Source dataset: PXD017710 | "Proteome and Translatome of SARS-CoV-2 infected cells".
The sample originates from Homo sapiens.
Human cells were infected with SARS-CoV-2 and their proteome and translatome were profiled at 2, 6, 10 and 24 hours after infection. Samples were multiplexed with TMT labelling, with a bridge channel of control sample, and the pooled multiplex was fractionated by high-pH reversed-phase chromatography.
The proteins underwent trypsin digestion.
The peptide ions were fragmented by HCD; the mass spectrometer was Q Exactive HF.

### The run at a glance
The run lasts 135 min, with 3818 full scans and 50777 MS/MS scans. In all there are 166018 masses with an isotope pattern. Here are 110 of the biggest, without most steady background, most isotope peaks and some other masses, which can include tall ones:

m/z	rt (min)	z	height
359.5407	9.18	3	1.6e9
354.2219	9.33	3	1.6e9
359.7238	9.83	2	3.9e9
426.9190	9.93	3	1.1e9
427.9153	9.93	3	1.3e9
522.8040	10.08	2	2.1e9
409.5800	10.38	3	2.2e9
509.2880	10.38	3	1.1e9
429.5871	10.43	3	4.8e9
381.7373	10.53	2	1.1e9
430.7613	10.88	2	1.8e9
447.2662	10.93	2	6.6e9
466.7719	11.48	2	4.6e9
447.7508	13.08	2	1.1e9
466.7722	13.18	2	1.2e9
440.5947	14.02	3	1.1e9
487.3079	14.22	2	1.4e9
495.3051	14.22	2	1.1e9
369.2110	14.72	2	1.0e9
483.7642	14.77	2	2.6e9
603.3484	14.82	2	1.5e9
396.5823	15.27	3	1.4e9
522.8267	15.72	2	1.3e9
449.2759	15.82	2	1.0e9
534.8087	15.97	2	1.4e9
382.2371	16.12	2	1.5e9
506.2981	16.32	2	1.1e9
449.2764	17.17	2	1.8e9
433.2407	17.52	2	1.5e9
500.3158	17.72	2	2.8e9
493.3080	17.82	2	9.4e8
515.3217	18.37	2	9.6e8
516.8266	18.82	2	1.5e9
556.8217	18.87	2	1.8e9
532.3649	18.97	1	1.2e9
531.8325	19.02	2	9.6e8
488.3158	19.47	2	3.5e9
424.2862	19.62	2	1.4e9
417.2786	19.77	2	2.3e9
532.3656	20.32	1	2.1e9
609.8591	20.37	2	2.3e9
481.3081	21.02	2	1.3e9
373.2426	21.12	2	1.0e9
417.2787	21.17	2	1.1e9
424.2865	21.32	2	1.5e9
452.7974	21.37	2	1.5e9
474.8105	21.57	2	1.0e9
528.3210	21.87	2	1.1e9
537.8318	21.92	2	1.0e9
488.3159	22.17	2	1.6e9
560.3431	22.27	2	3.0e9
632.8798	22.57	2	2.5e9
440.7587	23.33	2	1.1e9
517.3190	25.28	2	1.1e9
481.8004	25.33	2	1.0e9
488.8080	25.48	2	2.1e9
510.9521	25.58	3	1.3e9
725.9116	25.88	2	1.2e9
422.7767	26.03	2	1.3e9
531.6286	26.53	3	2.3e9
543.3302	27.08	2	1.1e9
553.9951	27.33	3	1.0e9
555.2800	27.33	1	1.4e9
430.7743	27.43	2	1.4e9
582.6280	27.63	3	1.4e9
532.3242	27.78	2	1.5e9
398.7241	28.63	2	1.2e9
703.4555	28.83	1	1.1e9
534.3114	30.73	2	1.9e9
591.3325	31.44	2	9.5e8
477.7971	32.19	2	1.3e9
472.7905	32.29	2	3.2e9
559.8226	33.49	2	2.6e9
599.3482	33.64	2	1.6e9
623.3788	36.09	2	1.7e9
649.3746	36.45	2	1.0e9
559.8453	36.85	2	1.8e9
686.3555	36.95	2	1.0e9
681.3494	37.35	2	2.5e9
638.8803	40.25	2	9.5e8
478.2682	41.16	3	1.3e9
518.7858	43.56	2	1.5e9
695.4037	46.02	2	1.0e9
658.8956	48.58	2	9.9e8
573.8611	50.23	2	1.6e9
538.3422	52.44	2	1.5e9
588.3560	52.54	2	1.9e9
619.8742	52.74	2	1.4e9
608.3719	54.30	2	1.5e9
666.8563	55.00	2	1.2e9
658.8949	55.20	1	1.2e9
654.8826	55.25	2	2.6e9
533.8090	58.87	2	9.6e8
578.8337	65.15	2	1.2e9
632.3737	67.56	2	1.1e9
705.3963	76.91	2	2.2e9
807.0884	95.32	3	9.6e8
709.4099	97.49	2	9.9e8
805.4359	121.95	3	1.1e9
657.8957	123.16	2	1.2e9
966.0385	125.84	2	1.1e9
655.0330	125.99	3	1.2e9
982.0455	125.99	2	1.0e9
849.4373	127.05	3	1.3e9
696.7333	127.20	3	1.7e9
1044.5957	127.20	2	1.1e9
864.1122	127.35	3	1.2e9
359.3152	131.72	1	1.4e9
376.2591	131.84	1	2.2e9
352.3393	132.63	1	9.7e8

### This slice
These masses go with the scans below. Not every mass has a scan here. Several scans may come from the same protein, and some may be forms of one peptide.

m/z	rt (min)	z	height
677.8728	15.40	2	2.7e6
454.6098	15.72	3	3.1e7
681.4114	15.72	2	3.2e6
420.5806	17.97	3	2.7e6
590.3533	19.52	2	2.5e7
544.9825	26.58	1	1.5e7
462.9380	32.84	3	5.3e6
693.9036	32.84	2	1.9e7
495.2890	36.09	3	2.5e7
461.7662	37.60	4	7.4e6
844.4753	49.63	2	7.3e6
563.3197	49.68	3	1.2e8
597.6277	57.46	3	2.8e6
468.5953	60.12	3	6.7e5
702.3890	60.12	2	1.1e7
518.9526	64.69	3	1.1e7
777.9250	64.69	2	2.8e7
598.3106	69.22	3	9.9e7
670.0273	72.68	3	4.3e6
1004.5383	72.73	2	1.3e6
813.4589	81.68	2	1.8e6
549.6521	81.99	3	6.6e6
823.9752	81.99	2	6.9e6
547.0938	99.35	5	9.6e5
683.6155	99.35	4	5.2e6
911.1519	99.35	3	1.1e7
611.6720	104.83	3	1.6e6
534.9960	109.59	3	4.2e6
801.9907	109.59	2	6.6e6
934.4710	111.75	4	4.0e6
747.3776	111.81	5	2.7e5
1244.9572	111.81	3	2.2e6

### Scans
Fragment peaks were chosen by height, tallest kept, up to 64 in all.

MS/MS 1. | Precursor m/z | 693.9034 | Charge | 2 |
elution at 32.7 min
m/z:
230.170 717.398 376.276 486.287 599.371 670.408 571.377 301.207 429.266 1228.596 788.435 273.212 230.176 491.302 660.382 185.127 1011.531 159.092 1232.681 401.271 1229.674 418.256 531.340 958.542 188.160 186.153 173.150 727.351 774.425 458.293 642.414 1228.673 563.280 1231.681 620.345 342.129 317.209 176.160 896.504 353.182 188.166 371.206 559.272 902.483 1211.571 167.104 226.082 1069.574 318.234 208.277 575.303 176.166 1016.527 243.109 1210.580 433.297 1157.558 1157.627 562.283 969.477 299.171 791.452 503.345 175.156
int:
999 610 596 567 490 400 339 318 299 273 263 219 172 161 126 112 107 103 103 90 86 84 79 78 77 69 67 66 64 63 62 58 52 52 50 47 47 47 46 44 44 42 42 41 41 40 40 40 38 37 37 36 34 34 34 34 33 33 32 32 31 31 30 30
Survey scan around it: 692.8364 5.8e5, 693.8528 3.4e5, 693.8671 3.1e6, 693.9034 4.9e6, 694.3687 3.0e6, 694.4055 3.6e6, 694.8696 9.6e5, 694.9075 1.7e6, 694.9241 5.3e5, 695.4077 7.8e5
Marked peaks: [(376.276, "y1+ +K[TMT6plex]"), (491.302, "y2+ +D"), (620.345, "y3+ +E"), (717.398, "y4+ +P"), (788.435, "y5+ +A"), (958.542, "y7+ +GI"), (301.207, "b1+ +[TMT6plex]-A"), (429.266, "b2+ +Q"), (486.287, "b3+ +G"), (599.371, "b4+ +I"), (670.408, "b5+ +A"), (896.504, "b7+ +PE"), (1011.531, "b8+ +D"), (1069.574, "y8-NH3+"), (273.212, "a1+"), (401.271, "a2+"), (458.293, "a3+"), (571.377, "a4+"), (642.414, "a5+"), (185.127, "IA internal"), (299.171, "QGI internal"), (342.129, "PED internal"), (230.170, "tag ion")]
Candidate peptides:
1. [TMT6plex]-AQGIAPEDK[TMT6plex], 99%
From: Peptidyl-prolyl cis-trans isomerase D (PPID, Q08752)

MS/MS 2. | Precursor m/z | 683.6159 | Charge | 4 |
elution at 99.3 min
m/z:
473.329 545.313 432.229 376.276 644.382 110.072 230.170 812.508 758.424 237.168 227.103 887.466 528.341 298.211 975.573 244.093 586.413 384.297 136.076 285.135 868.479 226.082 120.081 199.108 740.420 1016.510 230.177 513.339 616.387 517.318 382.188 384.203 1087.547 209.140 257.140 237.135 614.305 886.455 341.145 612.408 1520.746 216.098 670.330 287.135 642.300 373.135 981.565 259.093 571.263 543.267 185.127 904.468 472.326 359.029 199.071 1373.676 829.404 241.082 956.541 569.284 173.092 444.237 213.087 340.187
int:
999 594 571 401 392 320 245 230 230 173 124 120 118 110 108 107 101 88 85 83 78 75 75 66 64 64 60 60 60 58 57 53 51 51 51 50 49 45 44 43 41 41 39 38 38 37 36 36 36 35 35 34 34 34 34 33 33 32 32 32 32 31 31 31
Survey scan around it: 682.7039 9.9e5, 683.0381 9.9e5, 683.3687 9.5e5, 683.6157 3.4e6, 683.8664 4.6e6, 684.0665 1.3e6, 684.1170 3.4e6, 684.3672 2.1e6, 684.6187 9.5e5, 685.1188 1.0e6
Marked peaks: [(376.276, "y1+ +K[TMT6plex]"), (473.329, "y2+ +P"), (237.168, "y2++"), (586.413, "y3+ +L"), (812.508, "y5+ +PE"), (975.573, "y6+ +Y"), (432.229, "b2+ +[TMT6plex]-SD"), (545.313, "b3+ +L"), (644.382, "b4+ +V"), (758.424, "b5+ +N"), (887.466, "b6+ +E"), (1016.510, "b7+ +E"), (1087.547, "b8+ +A"), (1373.676, "b11+ +TGQ"), (1520.746, "b12+ +F"), (829.404, "b13++ +H"), (740.420, "b5-H2O+"), (517.318, "a3+"), (616.387, "a4+"), (173.092, "AT internal"), (199.108, "PE-CO internal"), (209.140, "HV-CO internal"), (216.098, "NE-CO internal"), (226.082, "NE-H2O internal"), (227.103, "PE internal"), (237.135, "HV internal"), (241.082, "EE-H2O internal"), (244.093, "NE internal"), (257.140, "FH-CO internal"), (259.093, "EE internal"), (285.135, "FH internal"), (287.135, "TGQ internal"), (340.187, "PEL internal"), (373.135, "NEE internal"), (384.203, "FHV internal"), (110.072, "imm H"), (120.081, "imm F"), (136.076, "imm Y"), (230.170, "tag ion")]
Candidate peptides:
1. [TMT6plex]-SDLVNEEATGQFHVYPELPK[TMT6plex], 99%
From: Cell adhesion molecule CEACAM1 (CEACAM1, P13688) (or a close relative)

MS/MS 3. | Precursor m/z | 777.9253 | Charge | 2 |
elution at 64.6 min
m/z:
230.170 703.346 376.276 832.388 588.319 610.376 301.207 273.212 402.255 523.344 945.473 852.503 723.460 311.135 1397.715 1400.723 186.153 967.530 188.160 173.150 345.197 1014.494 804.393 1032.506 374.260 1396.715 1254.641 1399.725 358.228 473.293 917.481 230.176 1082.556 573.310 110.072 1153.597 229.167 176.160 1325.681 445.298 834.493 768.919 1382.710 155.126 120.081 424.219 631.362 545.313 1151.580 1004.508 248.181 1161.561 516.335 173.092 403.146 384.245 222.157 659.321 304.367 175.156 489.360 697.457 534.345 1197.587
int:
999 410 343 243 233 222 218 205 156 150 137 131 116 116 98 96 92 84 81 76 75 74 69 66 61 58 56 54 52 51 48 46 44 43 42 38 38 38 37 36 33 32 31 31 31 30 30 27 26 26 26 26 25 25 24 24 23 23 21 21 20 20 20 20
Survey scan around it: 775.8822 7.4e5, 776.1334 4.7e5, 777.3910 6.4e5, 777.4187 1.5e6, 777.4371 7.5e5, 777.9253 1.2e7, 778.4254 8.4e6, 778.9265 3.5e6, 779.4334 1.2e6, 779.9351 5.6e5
Marked peaks: [(376.276, "y1+ +K[TMT6plex]"), (523.344, "y2+ +F"), (610.376, "y3+ +S"), (723.460, "y4+ +L"), (852.503, "y5+ +E"), (967.530, "y6+ +D"), (1082.556, "y7+ +D"), (1153.597, "y8+ +A"), (1254.641, "y9+ +T"), (301.207, "b1+ +[TMT6plex]-A"), (402.255, "b2+ +T"), (473.293, "b3+ +A"), (588.319, "b4+ +D"), (703.346, "b5+ +D"), (832.388, "b6+ +E"), (945.473, "b7+ +L"), (1032.506, "b8+ +S"), (834.493, "y5-H2O+"), (384.245, "b2-H2O+"), (1014.494, "b8-H2O+"), (1161.561, "b9-H2O+"), (273.212, "a1+"), (374.260, "a2+"), (445.298, "a3+"), (804.393, "a6+"), (917.481, "a7+"), (1004.508, "a8+"), (768.919, "parent-H2O++"), (173.092, "TA internal"), (403.146, "TADD internal"), (120.081, "imm F"), (230.170, "tag ion")]
Candidate peptides:
1. [TMT6plex]-ATADDELSFK[TMT6plex], 99%
From: Growth factor receptor-bound protein 2 (GRB2, P62993)

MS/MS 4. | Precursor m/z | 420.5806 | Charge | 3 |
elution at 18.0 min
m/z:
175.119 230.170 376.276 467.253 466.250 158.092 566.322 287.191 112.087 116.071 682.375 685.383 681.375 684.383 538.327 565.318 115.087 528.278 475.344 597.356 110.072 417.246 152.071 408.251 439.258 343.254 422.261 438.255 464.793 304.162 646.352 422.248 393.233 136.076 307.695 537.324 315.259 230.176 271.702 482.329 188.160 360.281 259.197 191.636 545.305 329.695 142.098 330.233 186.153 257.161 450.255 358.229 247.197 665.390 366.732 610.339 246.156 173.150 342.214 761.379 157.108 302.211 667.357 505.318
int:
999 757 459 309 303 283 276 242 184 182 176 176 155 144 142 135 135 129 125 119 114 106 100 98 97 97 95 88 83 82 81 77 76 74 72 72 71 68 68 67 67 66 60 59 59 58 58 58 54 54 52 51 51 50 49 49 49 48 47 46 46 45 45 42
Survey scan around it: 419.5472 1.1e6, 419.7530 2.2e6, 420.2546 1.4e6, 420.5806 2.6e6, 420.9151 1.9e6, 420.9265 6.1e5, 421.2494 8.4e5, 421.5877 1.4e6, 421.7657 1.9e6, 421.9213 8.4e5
Marked peaks: [(175.119, "y1+ +R"), (304.162, "y2+ +E"), (417.246, "y3+ +L"), (545.305, "y4+ +Q"), (646.352, "y5+ +T"), (761.379, "y6+ +D"), (343.254, "b1+ +[TMT6plex]-I"), (307.695, "b3++ +RD"), (422.248, "b5++ +TQ"), (157.108, "y1-H2O+"), (158.092, "y1-NH3+"), (528.278, "y4-NH3+"), (482.329, "b2-NH3+"), (597.356, "b3-NH3+"), (315.259, "a1+"), (112.087, "imm R-NH3"), (230.170, "tag ion")]
Candidate peptides:
1. [TMT6plex]-IRDTQLER, 99%
From: Kinesin-like protein KIF21A (KIF21A, Q7Z4S6) (or a close relative)

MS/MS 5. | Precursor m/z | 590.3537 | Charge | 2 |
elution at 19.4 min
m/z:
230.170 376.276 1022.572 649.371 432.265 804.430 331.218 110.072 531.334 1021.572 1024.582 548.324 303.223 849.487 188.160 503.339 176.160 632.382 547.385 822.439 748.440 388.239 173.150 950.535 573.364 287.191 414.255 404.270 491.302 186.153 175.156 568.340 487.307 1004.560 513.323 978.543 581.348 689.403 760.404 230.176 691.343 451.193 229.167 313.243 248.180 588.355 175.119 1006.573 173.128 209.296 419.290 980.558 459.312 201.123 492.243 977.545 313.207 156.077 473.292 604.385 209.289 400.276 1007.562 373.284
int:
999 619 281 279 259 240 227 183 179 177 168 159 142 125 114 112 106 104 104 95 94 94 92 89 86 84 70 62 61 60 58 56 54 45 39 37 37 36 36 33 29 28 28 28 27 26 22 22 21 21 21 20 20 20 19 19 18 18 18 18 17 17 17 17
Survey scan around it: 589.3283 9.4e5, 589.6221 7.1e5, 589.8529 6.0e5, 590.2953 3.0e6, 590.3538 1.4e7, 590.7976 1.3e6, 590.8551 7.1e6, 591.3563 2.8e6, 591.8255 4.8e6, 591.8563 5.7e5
Marked peaks: [(376.276, "y1+ +K[TMT6plex]"), (491.302, "y2+ +D"), (548.324, "y3+ +G"), (649.371, "y4+ +T"), (748.440, "y5+ +V"), (849.487, "y6+ +T"), (331.218, "b1+ +[TMT6plex]-T"), (432.265, "b2+ +T"), (531.334, "b3+ +V"), (632.382, "b4+ +T"), (689.403, "b5+ +G"), (804.430, "b6+ +D"), (473.292, "y2-H2O+"), (414.255, "b2-H2O+"), (513.323, "b3-H2O+"), (303.223, "a1+"), (404.270, "a2+"), (503.339, "a3+"), (604.385, "a4+"), (581.348, "parent-H2O++"), (173.128, "TV-CO internal"), (201.123, "TV internal"), (230.170, "tag ion")]
Candidate peptides:
1. [TMT6plex]-TTVTGDK[TMT6plex], 99%
From: Cell adhesion molecule CEACAM1 (CEACAM1, P13688)

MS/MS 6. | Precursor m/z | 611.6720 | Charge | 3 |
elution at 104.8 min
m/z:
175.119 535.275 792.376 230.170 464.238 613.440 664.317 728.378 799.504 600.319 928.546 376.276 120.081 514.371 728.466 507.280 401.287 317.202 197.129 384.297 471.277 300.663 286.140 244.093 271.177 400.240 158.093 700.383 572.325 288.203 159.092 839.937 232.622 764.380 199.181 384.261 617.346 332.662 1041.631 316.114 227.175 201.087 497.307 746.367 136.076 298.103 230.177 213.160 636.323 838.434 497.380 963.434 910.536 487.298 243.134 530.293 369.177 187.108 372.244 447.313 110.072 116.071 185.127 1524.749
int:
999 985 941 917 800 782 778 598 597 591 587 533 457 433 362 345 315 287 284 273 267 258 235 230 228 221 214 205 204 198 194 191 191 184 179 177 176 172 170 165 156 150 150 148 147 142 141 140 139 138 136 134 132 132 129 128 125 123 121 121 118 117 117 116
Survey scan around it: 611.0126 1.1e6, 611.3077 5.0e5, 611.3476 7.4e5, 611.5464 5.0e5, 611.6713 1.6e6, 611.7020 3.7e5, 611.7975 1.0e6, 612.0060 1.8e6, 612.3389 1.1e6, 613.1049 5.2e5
Marked peaks: [(175.119, "y1+ +R"), (288.203, "y2+ +L"), (401.287, "y3+ +L"), (514.371, "y4+ +I"), (613.440, "y5+ +V"), (728.466, "y6+ +D"), (799.504, "y7+ +A"), (928.546, "y8+ +E"), (1041.631, "y9+ +I"), (317.202, "b1+ +[TMT6plex]-S"), (464.238, "b2+ +M[Oxidation]"), (535.275, "b3+ +A"), (664.317, "b4+ +E"), (792.376, "b5+ +Q"), (158.093, "y1-NH3+"), (271.177, "y2-NH3+"), (384.261, "y3-NH3+"), (910.536, "y8-H2O+"), (400.240, "b2-CH4SO+"), (471.277, "b3-CH4SO+"), (600.319, "b4-CH4SO+"), (728.378, "b5-CH4SO+"), (507.280, "a3+"), (636.323, "a4+"), (764.380, "a5+"), (199.181, "IL-CO internal"), (201.087, "AE internal"), (213.160, "VI internal"), (227.175, "IL internal"), (243.134, "IE internal"), (286.140, "ADV internal"), (298.103, "EAD-H2O internal"), (316.114, "EAD internal"), (230.170, "tag ion")]
Candidate peptides:
1. [TMT6plex]-SM[Oxidation]AEQIEADVILLR, 99%
From: GTP-binding protein 1 (GTPBP1, O00178)

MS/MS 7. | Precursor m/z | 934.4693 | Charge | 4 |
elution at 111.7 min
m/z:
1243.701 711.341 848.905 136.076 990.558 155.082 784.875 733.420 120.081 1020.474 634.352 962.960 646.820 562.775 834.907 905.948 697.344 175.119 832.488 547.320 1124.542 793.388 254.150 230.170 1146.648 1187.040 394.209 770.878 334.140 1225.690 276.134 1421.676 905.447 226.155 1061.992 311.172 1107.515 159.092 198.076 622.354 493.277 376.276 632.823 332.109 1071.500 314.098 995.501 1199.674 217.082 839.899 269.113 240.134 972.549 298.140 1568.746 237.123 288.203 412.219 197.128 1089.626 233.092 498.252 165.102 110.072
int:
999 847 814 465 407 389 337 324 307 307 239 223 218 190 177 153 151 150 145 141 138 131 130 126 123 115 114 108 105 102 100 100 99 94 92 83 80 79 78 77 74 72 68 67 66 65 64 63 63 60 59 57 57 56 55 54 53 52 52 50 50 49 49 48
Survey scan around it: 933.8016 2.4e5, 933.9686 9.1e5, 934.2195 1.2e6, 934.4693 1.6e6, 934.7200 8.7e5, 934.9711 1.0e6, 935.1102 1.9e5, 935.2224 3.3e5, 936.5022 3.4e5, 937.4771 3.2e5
Marked peaks: [(175.119, "y1+ +R"), (288.203, "y2+ +L"), (547.320, "y5+ +GTT"), (634.352, "y6+ +S"), (733.420, "y7+ +V"), (832.488, "y8+ +V"), (990.558, "y10+ +GT"), (1089.626, "y11+ +V"), (1146.648, "y12+ +G"), (1243.701, "y13+ +P"), (622.354, "y13++"), (995.501, "b6+"), (498.252, "b6++"), (1124.542, "b7+ +E"), (562.775, "b7++"), (646.820, "b9++ +PA"), (1421.676, "b10+ +E"), (711.341, "b10++"), (1568.746, "b11+ +F"), (784.875, "b11++"), (848.905, "b12++ +Q"), (905.447, "b13++ +I"), (962.960, "b14++ +D"), (1020.474, "b15++ +D"), (972.549, "y10-H2O+"), (1225.690, "y13-H2O+"), (1107.515, "b7-NH3+"), (839.899, "b12-H2O++"), (1061.992, "b16-H2O++"), (1187.040, "b18-H2O++"), (155.082, "PG internal"), (197.128, "VP internal"), (217.082, "DT internal"), (254.150, "VPG internal"), (276.134, "FQ internal"), (298.140, "EPA internal"), (311.172, "PGVG internal"), (314.098, "DDT-H2O internal"), (332.109, "DDT internal"), (412.219, "PGVGT internal"), (120.081, "imm F"), (136.076, "imm Y"), (230.170, "tag ion"), (905.948, "b13++ 13C")]
Candidate peptides:
1. [TMT6plex]-TSYREEEPAEFQIDDTYSVPGVGTVVSGTTLR at M+2, 99%
From: GTP-binding protein 1 (GTPBP1, O00178)

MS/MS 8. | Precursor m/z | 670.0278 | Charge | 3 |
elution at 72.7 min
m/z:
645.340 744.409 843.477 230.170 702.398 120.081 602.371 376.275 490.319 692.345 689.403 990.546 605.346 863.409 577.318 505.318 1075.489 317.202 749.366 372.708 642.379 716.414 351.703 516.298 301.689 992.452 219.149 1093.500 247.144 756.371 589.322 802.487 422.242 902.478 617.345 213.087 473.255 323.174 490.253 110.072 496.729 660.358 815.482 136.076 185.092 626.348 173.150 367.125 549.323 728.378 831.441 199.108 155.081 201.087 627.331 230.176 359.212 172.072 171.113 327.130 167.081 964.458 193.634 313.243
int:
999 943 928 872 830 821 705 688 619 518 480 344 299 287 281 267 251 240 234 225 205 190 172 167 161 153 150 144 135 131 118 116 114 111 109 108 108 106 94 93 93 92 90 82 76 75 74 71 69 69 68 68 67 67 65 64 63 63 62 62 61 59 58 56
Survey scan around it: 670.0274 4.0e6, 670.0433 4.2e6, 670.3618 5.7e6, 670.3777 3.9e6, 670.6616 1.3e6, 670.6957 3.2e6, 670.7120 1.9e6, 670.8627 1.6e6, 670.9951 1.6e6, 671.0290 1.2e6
Marked peaks: [(376.275, "y1+ +K[TMT6plex]"), (505.318, "y2+ +E"), (602.371, "y3+ +P"), (301.689, "y3++"), (689.403, "y4+ +S"), (802.487, "y5+ +L"), (317.202, "b1+ +[TMT6plex]-S"), (577.318, "b3+ +PY"), (692.345, "b4+ +D"), (749.366, "b5+ +G"), (863.409, "b6+ +N"), (992.452, "b7+ +E"), (1093.500, "b8+ +T"), (1075.489, "b8-H2O+"), (549.323, "a3+"), (964.458, "a7+"), (136.076, "imm Y"), (230.170, "tag ion")]
Candidate peptides:
1. [TMT6plex]-SPYDGNETLLSPEK[TMT6plex], 99%
From: Queuine tRNA-ribosyltransferase catalytic subunit 1 (QTRT1, Q9BXR0)

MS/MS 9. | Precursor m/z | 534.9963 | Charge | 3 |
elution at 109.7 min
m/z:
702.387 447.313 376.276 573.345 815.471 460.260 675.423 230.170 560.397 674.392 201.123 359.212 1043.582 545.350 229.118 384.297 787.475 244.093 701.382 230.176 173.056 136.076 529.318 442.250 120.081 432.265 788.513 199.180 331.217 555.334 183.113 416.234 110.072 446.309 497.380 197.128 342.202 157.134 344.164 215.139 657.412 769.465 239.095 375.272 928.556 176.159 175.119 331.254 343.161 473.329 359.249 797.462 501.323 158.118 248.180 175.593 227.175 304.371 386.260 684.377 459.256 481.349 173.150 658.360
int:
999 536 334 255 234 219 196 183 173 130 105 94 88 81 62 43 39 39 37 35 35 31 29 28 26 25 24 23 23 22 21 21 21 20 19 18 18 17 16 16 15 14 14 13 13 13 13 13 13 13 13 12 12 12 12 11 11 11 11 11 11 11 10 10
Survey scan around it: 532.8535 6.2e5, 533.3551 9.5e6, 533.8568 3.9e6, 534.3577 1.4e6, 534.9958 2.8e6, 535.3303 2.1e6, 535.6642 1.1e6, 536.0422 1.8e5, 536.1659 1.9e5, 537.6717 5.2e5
Marked peaks: [(376.276, "y1+ +K[TMT6plex]"), (447.313, "y2+ +A"), (560.397, "y3+ +L"), (675.423, "y4+ +D"), (788.513, "y5+ +I"), (359.212, "b1+ +[TMT6plex]-E"), (460.260, "b2+ +T"), (573.345, "b3+ +I"), (702.387, "b4+ +E"), (815.471, "b5+ +I"), (928.556, "b6+ +I"), (1043.582, "b7+ +D"), (359.249, "y1-NH3+"), (657.412, "y4-H2O+"), (442.250, "b2-H2O+"), (555.334, "b3-H2O+"), (684.377, "b4-H2O+"), (797.462, "b5-H2O+"), (331.217, "a1+"), (432.265, "a2+"), (545.350, "a3+"), (674.392, "a4+"), (787.475, "a5+"), (529.318, "parent-NH3+++"), (197.128, "TI-H2O internal"), (199.180, "II-CO internal"), (201.123, "ID-CO internal"), (215.139, "TI internal"), (227.175, "II internal"), (229.118, "ID internal"), (342.202, "IID internal"), (230.170, "tag ion")]
Candidate peptides:
1. [TMT6plex]-ETIEIIDLAK[TMT6plex], 99%
From: Kinesin-like protein KIF21A (KIF21A, Q7Z4S6)

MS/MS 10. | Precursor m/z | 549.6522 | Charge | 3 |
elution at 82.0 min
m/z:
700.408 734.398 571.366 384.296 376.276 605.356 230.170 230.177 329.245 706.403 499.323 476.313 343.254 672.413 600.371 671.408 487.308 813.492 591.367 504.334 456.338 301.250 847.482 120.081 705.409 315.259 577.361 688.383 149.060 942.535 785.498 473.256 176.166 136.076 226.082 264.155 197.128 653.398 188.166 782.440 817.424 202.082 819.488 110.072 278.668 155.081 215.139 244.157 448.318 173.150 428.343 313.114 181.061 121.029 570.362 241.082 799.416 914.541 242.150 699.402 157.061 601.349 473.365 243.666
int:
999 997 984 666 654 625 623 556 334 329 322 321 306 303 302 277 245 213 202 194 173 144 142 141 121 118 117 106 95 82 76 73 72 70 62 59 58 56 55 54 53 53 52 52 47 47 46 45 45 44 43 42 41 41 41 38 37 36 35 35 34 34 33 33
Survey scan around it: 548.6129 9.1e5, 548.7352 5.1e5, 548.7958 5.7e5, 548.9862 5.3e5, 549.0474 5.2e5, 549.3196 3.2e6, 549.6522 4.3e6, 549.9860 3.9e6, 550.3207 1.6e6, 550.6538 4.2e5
Marked peaks: [(376.276, "y1+ +K[TMT6plex]"), (504.334, "y2+ +Q"), (591.367, "y3+ +S"), (705.409, "y4+ +N"), (343.254, "b1+ +[TMT6plex]-L"), (456.338, "b2+ +I"), (571.366, "b3+ +D"), (700.408, "b4+ +E"), (813.492, "b5+ +L"), (942.535, "b6+ +E"), (487.308, "y2-NH3+"), (244.157, "y2-NH3++"), (688.383, "y4-NH3+"), (817.424, "y5-NH3+"), (315.259, "a1+"), (428.343, "a2+"), (672.413, "a4+"), (785.498, "a5+"), (914.541, "a6+"), (230.170, "tag ion")]
Candidate peptides:
1. [TMT6plex]-LIDELENSQK[TMT6plex], 99%
From: Kinesin-like protein KIF21A (KIF21A, Q7Z4S6)

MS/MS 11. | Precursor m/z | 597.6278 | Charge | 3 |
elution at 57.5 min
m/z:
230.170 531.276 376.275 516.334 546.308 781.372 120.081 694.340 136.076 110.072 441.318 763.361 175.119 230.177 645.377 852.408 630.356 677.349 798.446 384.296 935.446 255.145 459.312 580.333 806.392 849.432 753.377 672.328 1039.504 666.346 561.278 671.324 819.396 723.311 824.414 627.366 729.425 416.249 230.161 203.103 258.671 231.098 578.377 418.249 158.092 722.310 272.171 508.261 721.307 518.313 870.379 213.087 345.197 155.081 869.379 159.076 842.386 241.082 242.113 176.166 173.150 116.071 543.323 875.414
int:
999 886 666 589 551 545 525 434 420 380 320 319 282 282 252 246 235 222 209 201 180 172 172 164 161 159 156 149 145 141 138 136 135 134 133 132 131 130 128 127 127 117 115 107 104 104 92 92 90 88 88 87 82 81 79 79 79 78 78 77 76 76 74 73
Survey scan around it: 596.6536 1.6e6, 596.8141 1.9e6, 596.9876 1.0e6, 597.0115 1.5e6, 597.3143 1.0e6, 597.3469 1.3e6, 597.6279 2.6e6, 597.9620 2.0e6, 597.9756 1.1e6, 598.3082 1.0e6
Marked peaks: [(376.275, "y1+ +K[TMT6plex]"), (580.333, "y3+ +GM[Oxidation]"), (416.249, "b1+ +[TMT6plex]-W"), (531.276, "b2+ +D"), (694.340, "b3+ +Y"), (781.372, "b4+ +S"), (852.408, "b5+ +A"), (459.312, "y2-CH4SO+"), (516.334, "y3-CH4SO+"), (645.377, "y4-CH4SO+"), (763.361, "b4-H2O+"), (935.446, "b6-H2O+"), (666.346, "a3+"), (753.377, "a4+"), (824.414, "a5+"), (136.076, "imm Y"), (230.170, "tag ion")]
Candidate peptides:
1. [TMT6plex]-WDYSATEEGM[Oxidation]K[TMT6plex], 99%
From: Lariat debranching enzyme (DBR1, Q9UK59)

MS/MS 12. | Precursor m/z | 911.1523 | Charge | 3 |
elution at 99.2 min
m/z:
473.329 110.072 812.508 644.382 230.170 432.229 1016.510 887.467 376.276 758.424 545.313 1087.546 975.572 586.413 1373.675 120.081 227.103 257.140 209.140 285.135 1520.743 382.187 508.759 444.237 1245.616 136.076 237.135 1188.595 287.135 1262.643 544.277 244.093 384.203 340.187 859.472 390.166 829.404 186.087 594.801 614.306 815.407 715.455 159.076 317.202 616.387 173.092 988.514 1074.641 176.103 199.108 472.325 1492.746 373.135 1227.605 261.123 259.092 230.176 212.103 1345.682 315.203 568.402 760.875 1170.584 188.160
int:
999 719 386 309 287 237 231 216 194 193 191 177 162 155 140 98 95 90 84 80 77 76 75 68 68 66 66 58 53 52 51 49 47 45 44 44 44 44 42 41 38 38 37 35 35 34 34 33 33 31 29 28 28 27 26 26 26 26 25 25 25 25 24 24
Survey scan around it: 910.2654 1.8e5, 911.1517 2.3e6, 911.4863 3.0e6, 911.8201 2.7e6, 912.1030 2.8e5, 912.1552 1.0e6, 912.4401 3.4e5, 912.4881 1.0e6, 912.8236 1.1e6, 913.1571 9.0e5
Same neutral mass as scan 2, in a different charge state and at about the same time. Shared peaks include scan 2's b11+, b12+, b13++, y1+, y2+, y3+, y5+ and y6+.
Marked peaks: [(376.276, "y1+ +K[TMT6plex]"), (473.329, "y2+ +P"), (586.413, "y3+ +L"), (715.455, "y4+ +E"), (812.508, "y5+ +P"), (975.572, "y6+ +Y"), (1074.641, "y7+ +V"), (317.202, "b1+ +[TMT6plex]-S"), (432.229, "b2+ +D"), (545.313, "b3+ +L"), (644.382, "b4+ +V"), (758.424, "b5+ +N"), (887.467, "b6+ +E"), (1016.510, "b7+ +E"), (1087.546, "b8+ +A"), (1188.595, "b9+ +T"), (1245.616, "b10+ +G"), (1373.675, "b11+ +Q"), (1520.743, "b12+ +F"), (829.404, "b13++ +H"), (568.402, "y3-H2O+"), (1170.584, "b9-H2O+"), (1227.605, "b10-H2O+"), (616.387, "a4+"), (859.472, "a6+"), (988.514, "a7+"), (1345.682, "a11+"), (1492.746, "a12+"), (159.076, "TG internal"), (173.092, "AT internal"), (186.087, "GQ internal"), (199.108, "PE-CO internal"), (209.140, "HV-CO internal"), (227.103, "PE internal"), (237.135, "HV internal"), (244.093, "NE internal"), (257.140, "FH-CO internal"), (259.092, "EE internal"), (261.123, "YP internal"), (285.135, "FH internal"), (287.135, "TGQ internal"), (340.187, "PEL internal"), (373.135, "NEE internal"), (384.203, "FHV internal"), (390.166, "YPE internal"), (110.072, "imm H"), (120.081, "imm F"), (136.076, "imm Y"), (230.170, "tag ion")]
Candidate peptides:
1. [TMT6plex]-SDLVNEEATGQFHVYPELPK[TMT6plex], 99%
From: Cell adhesion molecule CEACAM1 (CEACAM1, P13688) (or a close relative)

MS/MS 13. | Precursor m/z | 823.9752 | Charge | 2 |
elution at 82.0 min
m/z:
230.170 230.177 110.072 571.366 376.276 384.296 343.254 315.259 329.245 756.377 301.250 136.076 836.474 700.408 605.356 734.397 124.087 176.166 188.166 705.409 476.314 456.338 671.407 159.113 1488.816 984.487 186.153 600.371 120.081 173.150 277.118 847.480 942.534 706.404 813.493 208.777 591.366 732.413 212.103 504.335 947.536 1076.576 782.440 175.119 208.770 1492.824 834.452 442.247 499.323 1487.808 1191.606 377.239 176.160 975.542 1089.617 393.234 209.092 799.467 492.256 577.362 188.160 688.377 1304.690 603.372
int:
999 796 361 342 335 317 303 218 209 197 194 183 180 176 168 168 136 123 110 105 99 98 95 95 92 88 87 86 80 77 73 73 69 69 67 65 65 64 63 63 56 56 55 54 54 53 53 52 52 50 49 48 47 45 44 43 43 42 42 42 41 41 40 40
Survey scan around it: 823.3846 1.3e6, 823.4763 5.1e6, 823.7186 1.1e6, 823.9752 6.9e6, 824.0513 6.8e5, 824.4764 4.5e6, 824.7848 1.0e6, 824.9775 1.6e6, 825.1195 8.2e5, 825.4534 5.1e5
Same neutral mass as scan 10, at another charge and at about the same time. Shared peaks include that scan's b3+, b4+, b5+, b6+, y1+, y2+, y3+ and y4+.
Marked peaks: [(376.276, "y1+ +K[TMT6plex]"), (504.335, "y2+ +Q"), (591.366, "y3+ +S"), (705.409, "y4+ +N"), (834.452, "y5+ +E"), (947.536, "y6+ +L"), (1076.576, "y7+ +E"), (1191.606, "y8+ +D"), (1304.690, "y9+ +I"), (343.254, "b1+ +[TMT6plex]-L"), (456.338, "b2+ +I"), (571.366, "b3+ +D"), (700.408, "b4+ +E"), (813.493, "b5+ +L"), (942.534, "b6+ +E"), (688.377, "y4-NH3+"), (315.259, "a1+"), (230.170, "tag ion")]
Candidate peptides:
1. [TMT6plex]-LIDELENSQK[TMT6plex], 99%
From: Kinesin-like protein KIF21A (KIF21A, Q7Z4S6)

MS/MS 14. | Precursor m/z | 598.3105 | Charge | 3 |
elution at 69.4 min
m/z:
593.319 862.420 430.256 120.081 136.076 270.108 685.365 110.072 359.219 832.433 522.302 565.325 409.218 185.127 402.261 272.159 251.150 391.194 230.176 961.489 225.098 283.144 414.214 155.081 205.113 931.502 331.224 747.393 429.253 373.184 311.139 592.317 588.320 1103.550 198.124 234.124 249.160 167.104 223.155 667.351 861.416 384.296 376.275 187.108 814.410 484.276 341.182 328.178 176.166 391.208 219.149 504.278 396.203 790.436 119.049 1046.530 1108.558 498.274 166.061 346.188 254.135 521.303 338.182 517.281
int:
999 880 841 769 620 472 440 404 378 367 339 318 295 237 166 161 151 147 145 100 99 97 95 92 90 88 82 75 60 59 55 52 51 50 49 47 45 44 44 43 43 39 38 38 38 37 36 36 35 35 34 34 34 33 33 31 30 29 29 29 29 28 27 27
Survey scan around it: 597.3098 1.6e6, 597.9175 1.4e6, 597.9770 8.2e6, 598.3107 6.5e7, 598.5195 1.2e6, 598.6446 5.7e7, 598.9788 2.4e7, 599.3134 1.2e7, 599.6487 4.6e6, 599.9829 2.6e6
Marked peaks: no ion series assigned
Candidate peptides: none found

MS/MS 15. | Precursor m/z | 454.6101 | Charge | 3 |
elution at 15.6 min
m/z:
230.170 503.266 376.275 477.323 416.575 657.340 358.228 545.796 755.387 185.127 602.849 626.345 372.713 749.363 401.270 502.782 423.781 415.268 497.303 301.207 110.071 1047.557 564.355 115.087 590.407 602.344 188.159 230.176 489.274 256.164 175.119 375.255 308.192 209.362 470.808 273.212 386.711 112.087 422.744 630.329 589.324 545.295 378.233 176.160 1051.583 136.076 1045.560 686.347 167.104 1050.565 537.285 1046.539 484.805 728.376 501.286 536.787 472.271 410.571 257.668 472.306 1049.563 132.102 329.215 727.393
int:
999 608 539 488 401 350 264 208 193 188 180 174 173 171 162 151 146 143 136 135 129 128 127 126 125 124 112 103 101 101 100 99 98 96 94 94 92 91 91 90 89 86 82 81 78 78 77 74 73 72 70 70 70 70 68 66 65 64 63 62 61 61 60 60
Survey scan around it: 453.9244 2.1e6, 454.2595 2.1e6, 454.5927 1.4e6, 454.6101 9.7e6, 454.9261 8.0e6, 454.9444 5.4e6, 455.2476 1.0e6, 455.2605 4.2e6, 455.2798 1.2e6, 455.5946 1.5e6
Marked peaks: [(376.275, "y1+ +K[TMT6plex]"), (477.323, "y2+ +T"), (590.407, "y3+ +L"), (358.228, "b1+ +[TMT6plex]-Q"), (257.668, "b2++ +R"), (386.711, "b4++ +EE"), (497.303, "b2-NH3+"), (626.345, "b3-NH3+"), (755.387, "b4-NH3+"), (112.087, "imm R-NH3"), (230.170, "tag ion")]
Candidate peptides:
1. [TMT6plex]-QREELTK[TMT6plex], 98%
From: Kinesin-like protein KIF21A (KIF21A, Q7Z4S6)

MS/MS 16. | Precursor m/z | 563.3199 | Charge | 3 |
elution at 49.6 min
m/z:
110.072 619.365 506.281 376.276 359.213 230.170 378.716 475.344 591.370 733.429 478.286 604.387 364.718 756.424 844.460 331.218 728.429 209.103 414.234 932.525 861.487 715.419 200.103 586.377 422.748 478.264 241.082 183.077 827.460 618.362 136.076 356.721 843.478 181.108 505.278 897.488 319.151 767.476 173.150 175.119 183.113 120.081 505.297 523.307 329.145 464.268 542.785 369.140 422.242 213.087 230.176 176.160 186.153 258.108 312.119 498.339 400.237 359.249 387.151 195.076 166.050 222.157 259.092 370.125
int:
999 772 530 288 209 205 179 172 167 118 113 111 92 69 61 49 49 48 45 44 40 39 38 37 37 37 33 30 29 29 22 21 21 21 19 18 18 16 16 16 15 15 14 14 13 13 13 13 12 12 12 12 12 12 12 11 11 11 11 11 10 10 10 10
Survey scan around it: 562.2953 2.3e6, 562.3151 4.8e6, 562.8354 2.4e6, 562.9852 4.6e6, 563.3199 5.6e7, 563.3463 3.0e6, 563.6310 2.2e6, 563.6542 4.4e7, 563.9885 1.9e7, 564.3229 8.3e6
Marked peaks: [(376.276, "y1+ +K[TMT6plex]"), (475.344, "y2+ +V"), (604.387, "y3+ +E"), (733.429, "y4+ +E"), (861.487, "y5+ +Q"), (932.525, "y6+ +A"), (359.213, "b1+ +[TMT6plex]-E"), (506.281, "b2+ +F"), (619.365, "b3+ +L"), (756.424, "b4+ +H"), (378.716, "b4++"), (827.460, "b5+ +A"), (414.234, "b5++"), (478.264, "b6++ +Q"), (542.785, "b7++ +E"), (359.249, "y1-NH3+"), (586.377, "y3-H2O+"), (715.419, "y4-H2O+"), (843.478, "y5-H2O+"), (844.460, "y5-NH3+"), (422.242, "y5-H2O++"), (331.218, "a1+"), (478.286, "a2+"), (591.370, "a3+"), (728.429, "a4+"), (181.108, "HA-CO internal"), (200.103, "AQ internal"), (209.103, "HA internal"), (241.082, "EE-H2O internal"), (258.108, "QE internal"), (259.092, "EE internal"), (329.145, "AQE internal"), (369.140, "QEE-H2O internal"), (387.151, "QEE internal"), (110.072, "imm H"), (120.081, "imm F"), (230.170, "tag ion")]
Candidate peptides:
1. [TMT6plex]-EFLHAQEEVK[TMT6plex], 99%
From: 26S proteasome regulatory subunit 6B (PSMC4, P43686)

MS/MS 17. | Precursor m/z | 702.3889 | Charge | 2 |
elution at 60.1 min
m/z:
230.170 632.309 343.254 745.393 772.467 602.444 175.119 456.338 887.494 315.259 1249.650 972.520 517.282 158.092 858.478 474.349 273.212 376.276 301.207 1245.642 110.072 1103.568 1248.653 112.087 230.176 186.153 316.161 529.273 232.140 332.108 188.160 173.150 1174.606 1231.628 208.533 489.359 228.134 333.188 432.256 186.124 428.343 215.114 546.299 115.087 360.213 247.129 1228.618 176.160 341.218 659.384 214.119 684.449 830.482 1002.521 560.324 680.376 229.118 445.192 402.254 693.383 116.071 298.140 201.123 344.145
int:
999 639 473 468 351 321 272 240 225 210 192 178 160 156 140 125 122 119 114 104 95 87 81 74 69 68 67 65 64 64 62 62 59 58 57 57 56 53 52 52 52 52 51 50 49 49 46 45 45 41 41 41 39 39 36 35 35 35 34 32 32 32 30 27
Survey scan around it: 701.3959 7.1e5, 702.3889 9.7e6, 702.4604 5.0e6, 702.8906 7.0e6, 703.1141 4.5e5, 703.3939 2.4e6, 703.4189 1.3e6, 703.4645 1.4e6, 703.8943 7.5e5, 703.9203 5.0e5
Marked peaks: [(175.119, "y1+ +R"), (232.140, "y2+ +G"), (333.188, "y3+ +T"), (432.256, "y4+ +V"), (546.299, "y5+ +N"), (659.384, "y6+ +I"), (772.467, "y7+ +L"), (887.494, "y8+ +D"), (1002.521, "y9+ +D"), (1103.568, "y10+ +T"), (301.207, "b1+ +[TMT6plex]-A"), (402.254, "b2+ +T"), (517.282, "b3+ +D"), (632.309, "b4+ +D"), (745.393, "b5+ +L"), (858.478, "b6+ +I"), (972.520, "b7+ +N"), (158.092, "y1-NH3+"), (215.114, "y2-NH3+"), (316.161, "y3-NH3+"), (529.273, "y5-NH3+"), (273.212, "a1+"), (830.482, "a6+"), (693.383, "parent-H2O++"), (186.124, "NV-CO internal"), (201.123, "VT internal"), (214.119, "NV internal"), (228.134, "IN internal"), (229.118, "DL internal"), (332.108, "TDD internal"), (341.218, "LIN internal"), (344.145, "DDL internal"), (445.192, "TDDL internal"), (112.087, "imm R-NH3"), (230.170, "tag ion")]
Candidate peptides:
1. [TMT6plex]-ATDDLINVTGR, 99%
From: Lariat debranching enzyme (DBR1, Q9UK59)

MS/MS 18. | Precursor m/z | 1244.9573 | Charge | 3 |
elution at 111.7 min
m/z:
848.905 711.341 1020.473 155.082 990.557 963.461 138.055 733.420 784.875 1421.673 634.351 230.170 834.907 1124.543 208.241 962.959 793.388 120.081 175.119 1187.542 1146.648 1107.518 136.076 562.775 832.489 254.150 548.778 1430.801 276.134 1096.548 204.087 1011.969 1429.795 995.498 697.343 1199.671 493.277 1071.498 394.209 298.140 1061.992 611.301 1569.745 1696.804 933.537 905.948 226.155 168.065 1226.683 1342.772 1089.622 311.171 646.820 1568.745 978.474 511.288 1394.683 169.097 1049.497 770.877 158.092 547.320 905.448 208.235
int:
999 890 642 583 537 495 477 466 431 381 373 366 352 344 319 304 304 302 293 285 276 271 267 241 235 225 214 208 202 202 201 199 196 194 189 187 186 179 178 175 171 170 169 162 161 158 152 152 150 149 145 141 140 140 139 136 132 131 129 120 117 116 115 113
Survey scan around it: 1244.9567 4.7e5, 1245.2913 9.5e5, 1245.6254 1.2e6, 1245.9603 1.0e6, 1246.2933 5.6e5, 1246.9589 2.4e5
Marked peaks: [(175.119, "y1+ +R"), (547.320, "y5+"), (634.351, "y6+ +S"), (733.420, "y7+ +V"), (832.489, "y8+ +V"), (933.537, "y9+ +T"), (990.557, "y10+ +G"), (1089.622, "y11+ +V"), (1146.648, "y12+ +G"), (1342.772, "y14+ +VP"), (1429.795, "y15+ +S"), (995.498, "b6+"), (1124.543, "b7+ +E"), (562.775, "b7++"), (611.301, "b8++ +P"), (646.820, "b9++ +A"), (1421.673, "b10+ +E"), (711.341, "b10++"), (1568.745, "b11+ +F"), (784.875, "b11++"), (1696.804, "b12+ +Q"), (848.905, "b12++"), (905.448, "b13++ +I"), (962.959, "b14++ +D"), (1020.473, "b15++ +D"), (158.092, "y1-NH3+"), (1226.683, "y13-NH3+"), (978.474, "b6-NH3+"), (1107.518, "b7-NH3+"), (1011.969, "b15-NH3++"), (1061.992, "b16-H2O++"), (1187.542, "b18-NH3++"), (1096.548, "a7+"), (155.082, "PG internal"), (169.097, "PA internal"), (254.150, "VPG internal"), (276.134, "FQ internal"), (298.140, "EPA internal"), (311.171, "PGVG internal"), (511.288, "PGVGTV internal"), (120.081, "imm F"), (136.076, "imm Y"), (230.170, "tag ion"), (905.948, "b13++ 13C"), (963.461, "b14++ 13C"), (1430.801, "y15+ 13C"), (1569.745, "b11+ 13C")]
Candidate peptides:
1. [TMT6plex]-TSYREEEPAEFQIDDTYSVPGVGTVVSGTTLR, 99%
From: GTP-binding protein 1 (GTPBP1, O00178)

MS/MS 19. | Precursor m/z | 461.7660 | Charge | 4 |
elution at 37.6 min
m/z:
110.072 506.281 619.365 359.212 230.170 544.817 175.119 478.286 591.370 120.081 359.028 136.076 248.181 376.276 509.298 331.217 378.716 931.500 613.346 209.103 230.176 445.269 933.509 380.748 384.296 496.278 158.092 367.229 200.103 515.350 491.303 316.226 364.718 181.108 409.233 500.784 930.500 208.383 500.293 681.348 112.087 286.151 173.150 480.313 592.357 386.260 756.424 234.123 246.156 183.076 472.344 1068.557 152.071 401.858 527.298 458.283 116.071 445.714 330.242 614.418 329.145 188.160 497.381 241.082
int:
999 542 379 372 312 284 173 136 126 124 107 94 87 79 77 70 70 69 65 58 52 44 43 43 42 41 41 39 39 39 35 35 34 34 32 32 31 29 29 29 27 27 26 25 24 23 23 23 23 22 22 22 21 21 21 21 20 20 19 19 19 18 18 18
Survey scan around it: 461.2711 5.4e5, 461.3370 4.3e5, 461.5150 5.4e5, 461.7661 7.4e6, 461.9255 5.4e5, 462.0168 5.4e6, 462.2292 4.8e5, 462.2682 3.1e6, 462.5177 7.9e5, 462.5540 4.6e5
Against scan 16, the neutral mass is about 156.10 Da heavier. Shared peaks include scan 16's b1+, b2+, b3+, b4+ and b4++.
Marked peaks: [(175.119, "y1+ +R"), (316.226, "y3++ +VK[TMT6plex]"), (380.748, "y4++ +E"), (445.269, "y5++ +E"), (509.298, "y6++ +Q"), (544.817, "y7++ +A"), (613.346, "y8++ +H"), (409.233, "y8+++"), (359.212, "b1+ +[TMT6plex]-E"), (506.281, "b2+ +F"), (619.365, "b3+ +L"), (756.424, "b4+ +H"), (378.716, "b4++"), (158.092, "y1-NH3+"), (515.350, "y2-NH3+"), (614.418, "y3-NH3+"), (500.293, "y6-H2O++"), (500.784, "y6-NH3++"), (331.217, "a1+"), (478.286, "a2+"), (591.370, "a3+"), (181.108, "HA-CO internal"), (200.103, "AQ internal"), (209.103, "HA internal"), (329.145, "AQE internal"), (110.072, "imm H"), (112.087, "imm R-NH3"), (120.081, "imm F"), (230.170, "tag ion")]
Candidate peptides:
1. [TMT6plex]-EFLHAQEEVK[TMT6plex]R, 99%
From: 26S proteasome regulatory subunit 6B (PSMC4, P43686)

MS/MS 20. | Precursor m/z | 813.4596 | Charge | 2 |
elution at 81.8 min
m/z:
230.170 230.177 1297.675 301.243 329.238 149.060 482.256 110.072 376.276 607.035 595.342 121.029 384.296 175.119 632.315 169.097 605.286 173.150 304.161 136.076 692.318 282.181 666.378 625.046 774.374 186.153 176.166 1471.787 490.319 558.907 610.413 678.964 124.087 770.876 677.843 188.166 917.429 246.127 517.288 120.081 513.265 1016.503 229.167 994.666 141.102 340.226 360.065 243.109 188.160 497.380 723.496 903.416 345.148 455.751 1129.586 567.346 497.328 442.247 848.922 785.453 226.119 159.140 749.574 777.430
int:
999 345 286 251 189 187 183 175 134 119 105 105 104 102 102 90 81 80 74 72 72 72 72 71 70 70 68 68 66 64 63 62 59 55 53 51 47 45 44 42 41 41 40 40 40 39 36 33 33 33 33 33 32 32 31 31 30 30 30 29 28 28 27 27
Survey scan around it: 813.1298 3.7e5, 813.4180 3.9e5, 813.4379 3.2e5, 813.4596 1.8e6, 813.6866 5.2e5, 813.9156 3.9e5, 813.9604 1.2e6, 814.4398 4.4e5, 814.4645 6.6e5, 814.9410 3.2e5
Marked peaks: [(175.119, "y1+ +R"), (304.161, "y2+ +E"), (774.374, "y6+"), (903.416, "y7+ +E"), (1016.503, "y8+ +L"), (1129.586, "y9+ +L"), (1297.675, "y11+ +PA"), (329.238, "b1+ +[TMT6plex]-V"), (497.328, "b3+ +PA"), (610.413, "b4+ +L"), (723.496, "b5+ +L"), (301.243, "a1+"), (282.181, "PAL internal"), (230.170, "tag ion")]
Candidate peptides:
1. [TMT6plex]-VPALLENQVEER, 99%
From: Serine/threonine-protein kinase RIO1 (RIOK1, Q9BRS2)

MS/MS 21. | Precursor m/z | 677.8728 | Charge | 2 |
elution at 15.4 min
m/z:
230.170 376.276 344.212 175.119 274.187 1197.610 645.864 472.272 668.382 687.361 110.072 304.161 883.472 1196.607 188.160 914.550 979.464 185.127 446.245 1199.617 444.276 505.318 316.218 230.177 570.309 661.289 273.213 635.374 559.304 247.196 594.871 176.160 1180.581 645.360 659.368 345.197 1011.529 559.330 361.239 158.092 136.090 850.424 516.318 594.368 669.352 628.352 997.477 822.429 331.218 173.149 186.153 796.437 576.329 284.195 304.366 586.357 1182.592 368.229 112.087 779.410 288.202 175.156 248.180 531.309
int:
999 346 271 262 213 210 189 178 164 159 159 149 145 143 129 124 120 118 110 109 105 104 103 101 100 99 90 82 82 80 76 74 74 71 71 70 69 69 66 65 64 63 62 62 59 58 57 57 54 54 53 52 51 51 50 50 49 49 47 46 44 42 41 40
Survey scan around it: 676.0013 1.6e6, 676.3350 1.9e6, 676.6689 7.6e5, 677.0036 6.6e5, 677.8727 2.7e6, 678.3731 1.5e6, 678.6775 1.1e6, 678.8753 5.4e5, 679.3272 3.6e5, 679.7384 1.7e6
Marked peaks: [(376.276, "y1+ +K[TMT6plex]"), (505.318, "y2+ +E"), (668.382, "y3+ +Y"), (796.437, "y4+ +Q"), (883.472, "y5+ +S"), (1011.529, "y6+ +Q"), (344.212, "b1+ +[TMT6plex]-N"), (472.272, "b2+ +Q"), (559.304, "b3+ +S"), (687.361, "b4+ +Q"), (850.424, "b5+ +Y"), (979.464, "b6+ +E"), (779.410, "y4-NH3+"), (316.218, "a1+"), (444.276, "a2+"), (531.309, "a3+"), (659.368, "a4+"), (822.429, "a5+"), (669.352, "parent-NH3++"), (230.170, "tag ion")]
Candidate peptides:
1. [TMT6plex]-NQSQYEK[TMT6plex], 99%
From: Kinesin-like protein KIF21A (KIF21A, Q7Z4S6)

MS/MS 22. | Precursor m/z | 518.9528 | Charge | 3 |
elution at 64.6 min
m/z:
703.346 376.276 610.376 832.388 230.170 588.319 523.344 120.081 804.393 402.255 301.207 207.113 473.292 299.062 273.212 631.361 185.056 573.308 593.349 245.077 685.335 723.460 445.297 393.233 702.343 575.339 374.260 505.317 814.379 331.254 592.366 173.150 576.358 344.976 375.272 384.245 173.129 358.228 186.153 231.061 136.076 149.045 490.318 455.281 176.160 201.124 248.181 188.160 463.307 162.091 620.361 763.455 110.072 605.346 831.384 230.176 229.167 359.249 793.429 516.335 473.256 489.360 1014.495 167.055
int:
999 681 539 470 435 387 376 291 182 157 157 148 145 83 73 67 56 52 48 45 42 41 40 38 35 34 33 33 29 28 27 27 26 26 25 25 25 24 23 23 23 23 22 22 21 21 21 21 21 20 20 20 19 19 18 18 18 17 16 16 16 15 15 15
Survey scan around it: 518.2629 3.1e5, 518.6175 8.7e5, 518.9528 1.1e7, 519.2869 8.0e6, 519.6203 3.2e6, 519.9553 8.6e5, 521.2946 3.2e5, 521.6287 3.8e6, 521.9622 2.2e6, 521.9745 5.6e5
The same neutral mass as scan 3, at another charge and at about the same time. Recurring here: that scan's b3+, b4+, b5+, b6+, y1+, y2+, y3+ and y4+.
Marked peaks: [(376.276, "y1+ +K[TMT6plex]"), (523.344, "y2+ +F"), (610.376, "y3+ +S"), (723.460, "y4+ +L"), (301.207, "b1+ +[TMT6plex]-A"), (402.255, "b2+ +T"), (473.292, "b3+ +A"), (588.319, "b4+ +D"), (703.346, "b5+ +D"), (832.388, "b6+ +E"), (359.249, "y1-NH3+"), (592.366, "y3-H2O+"), (593.349, "y3-NH3+"), (384.245, "b2-H2O+"), (455.281, "b3-H2O+"), (685.335, "b5-H2O+"), (814.379, "b6-H2O+"), (1014.495, "b8-H2O+"), (273.212, "a1+"), (374.260, "a2+"), (445.297, "a3+"), (804.393, "a6+"), (173.129, "LS-CO internal"), (201.124, "LS internal"), (231.061, "DD internal"), (245.077, "DE internal"), (120.081, "imm F"), (230.170, "tag ion")]
Candidate peptides:
1. [TMT6plex]-ATADDELSFK[TMT6plex], 99%
From: Growth factor receptor-bound protein 2 (GRB2, P62993)

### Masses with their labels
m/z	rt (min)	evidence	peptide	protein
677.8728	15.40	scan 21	[TMT6plex]-NQSQYEK[TMT6plex]	KIF21A
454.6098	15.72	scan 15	[TMT6plex]-QREELTK[TMT6plex]	KIF21A
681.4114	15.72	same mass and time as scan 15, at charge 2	[TMT6plex]-QREELTK[TMT6plex]	KIF21A
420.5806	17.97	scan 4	[TMT6plex]-IRDTQLER	KIF21A (or a close relative)
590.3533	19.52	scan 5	[TMT6plex]-TTVTGDK[TMT6plex]	CEACAM1
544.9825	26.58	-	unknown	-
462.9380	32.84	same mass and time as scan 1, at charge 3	[TMT6plex]-AQGIAPEDK[TMT6plex]	PPID
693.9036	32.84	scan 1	[TMT6plex]-AQGIAPEDK[TMT6plex]	PPID
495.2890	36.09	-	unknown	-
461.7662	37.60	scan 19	[TMT6plex]-EFLHAQEEVK[TMT6plex]R	PSMC4
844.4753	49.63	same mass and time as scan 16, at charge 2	[TMT6plex]-EFLHAQEEVK[TMT6plex]	PSMC4
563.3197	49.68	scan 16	[TMT6plex]-EFLHAQEEVK[TMT6plex]	PSMC4
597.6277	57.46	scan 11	[TMT6plex]-WDYSATEEGM[Oxidation]K[TMT6plex]	DBR1
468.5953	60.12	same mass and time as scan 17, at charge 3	[TMT6plex]-ATDDLINVTGR	DBR1
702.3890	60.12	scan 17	[TMT6plex]-ATDDLINVTGR	DBR1
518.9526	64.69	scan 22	[TMT6plex]-ATADDELSFK[TMT6plex]	GRB2
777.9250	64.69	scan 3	[TMT6plex]-ATADDELSFK[TMT6plex]	GRB2
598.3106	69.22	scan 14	unknown	-
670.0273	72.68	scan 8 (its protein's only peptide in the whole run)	[TMT6plex]-SPYDGNETLLSPEK[TMT6plex]	QTRT1 (rests on one peptide)
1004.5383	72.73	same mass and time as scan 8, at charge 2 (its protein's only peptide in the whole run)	[TMT6plex]-SPYDGNETLLSPEK[TMT6plex]	QTRT1 (rests on one peptide)
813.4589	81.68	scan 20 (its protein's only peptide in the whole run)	[TMT6plex]-VPALLENQVEER	RIOK1 (rests on one peptide)
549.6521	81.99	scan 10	[TMT6plex]-LIDELENSQK[TMT6plex]	KIF21A
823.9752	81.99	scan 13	[TMT6plex]-LIDELENSQK[TMT6plex]	KIF21A
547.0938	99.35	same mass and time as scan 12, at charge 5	[TMT6plex]-SDLVNEEATGQFHVYPELPK[TMT6plex]	CEACAM1 (or a close relative)
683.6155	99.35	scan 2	[TMT6plex]-SDLVNEEATGQFHVYPELPK[TMT6plex]	CEACAM1 (or a close relative)
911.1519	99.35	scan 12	[TMT6plex]-SDLVNEEATGQFHVYPELPK[TMT6plex]	CEACAM1 (or a close relative)
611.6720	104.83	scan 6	[TMT6plex]-SM[Oxidation]AEQIEADVILLR	GTPBP1
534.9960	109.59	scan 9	[TMT6plex]-ETIEIIDLAK[TMT6plex]	KIF21A
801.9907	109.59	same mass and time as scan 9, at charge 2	[TMT6plex]-ETIEIIDLAK[TMT6plex]	KIF21A
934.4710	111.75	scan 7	[TMT6plex]-TSYREEEPAEFQIDDTYSVPGVGTVVSGTTLR at M+2	GTPBP1
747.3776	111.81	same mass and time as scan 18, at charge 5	[TMT6plex]-TSYREEEPAEFQIDDTYSVPGVGTVVSGTTLR	GTPBP1
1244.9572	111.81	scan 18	[TMT6plex]-TSYREEEPAEFQIDDTYSVPGVGTVVSGTTLR	GTPBP1

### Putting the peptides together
- Scans 2, 5 and 12: 2 peptides of Cell adhesion molecule CEACAM1 (CEACAM1, P13688). These scans cover residues 127-146 and 335-341 of its 526 residues. 1 of the peptides could also come from a close relative.
- Scans 4, 9, 10, 13, 15 and 21: 5 peptides of Kinesin-like protein KIF21A (KIF21A, Q7Z4S6). These scans cover residues 533-542, 660-669, 689-696, 748-754 and 953-959 of its 1674 residues. 1 of the peptides could also come from a close relative.
- Scans 6, 7 and 18: 2 peptides of GTP-binding protein 1 (GTPBP1, O00178). These scans cover residues 122-135 and 387-418 of its 669 residues.
- Scans 11 and 17: 2 peptides of Lariat debranching enzyme (DBR1, Q9UK59). These scans cover residues 291-301 and 315-325 of its 544 residues.
- Scans 16 and 19: 2 peptides of 26S proteasome regulatory subunit 6B (PSMC4, P43686). These scans cover residues 71-81 of its 418 residues.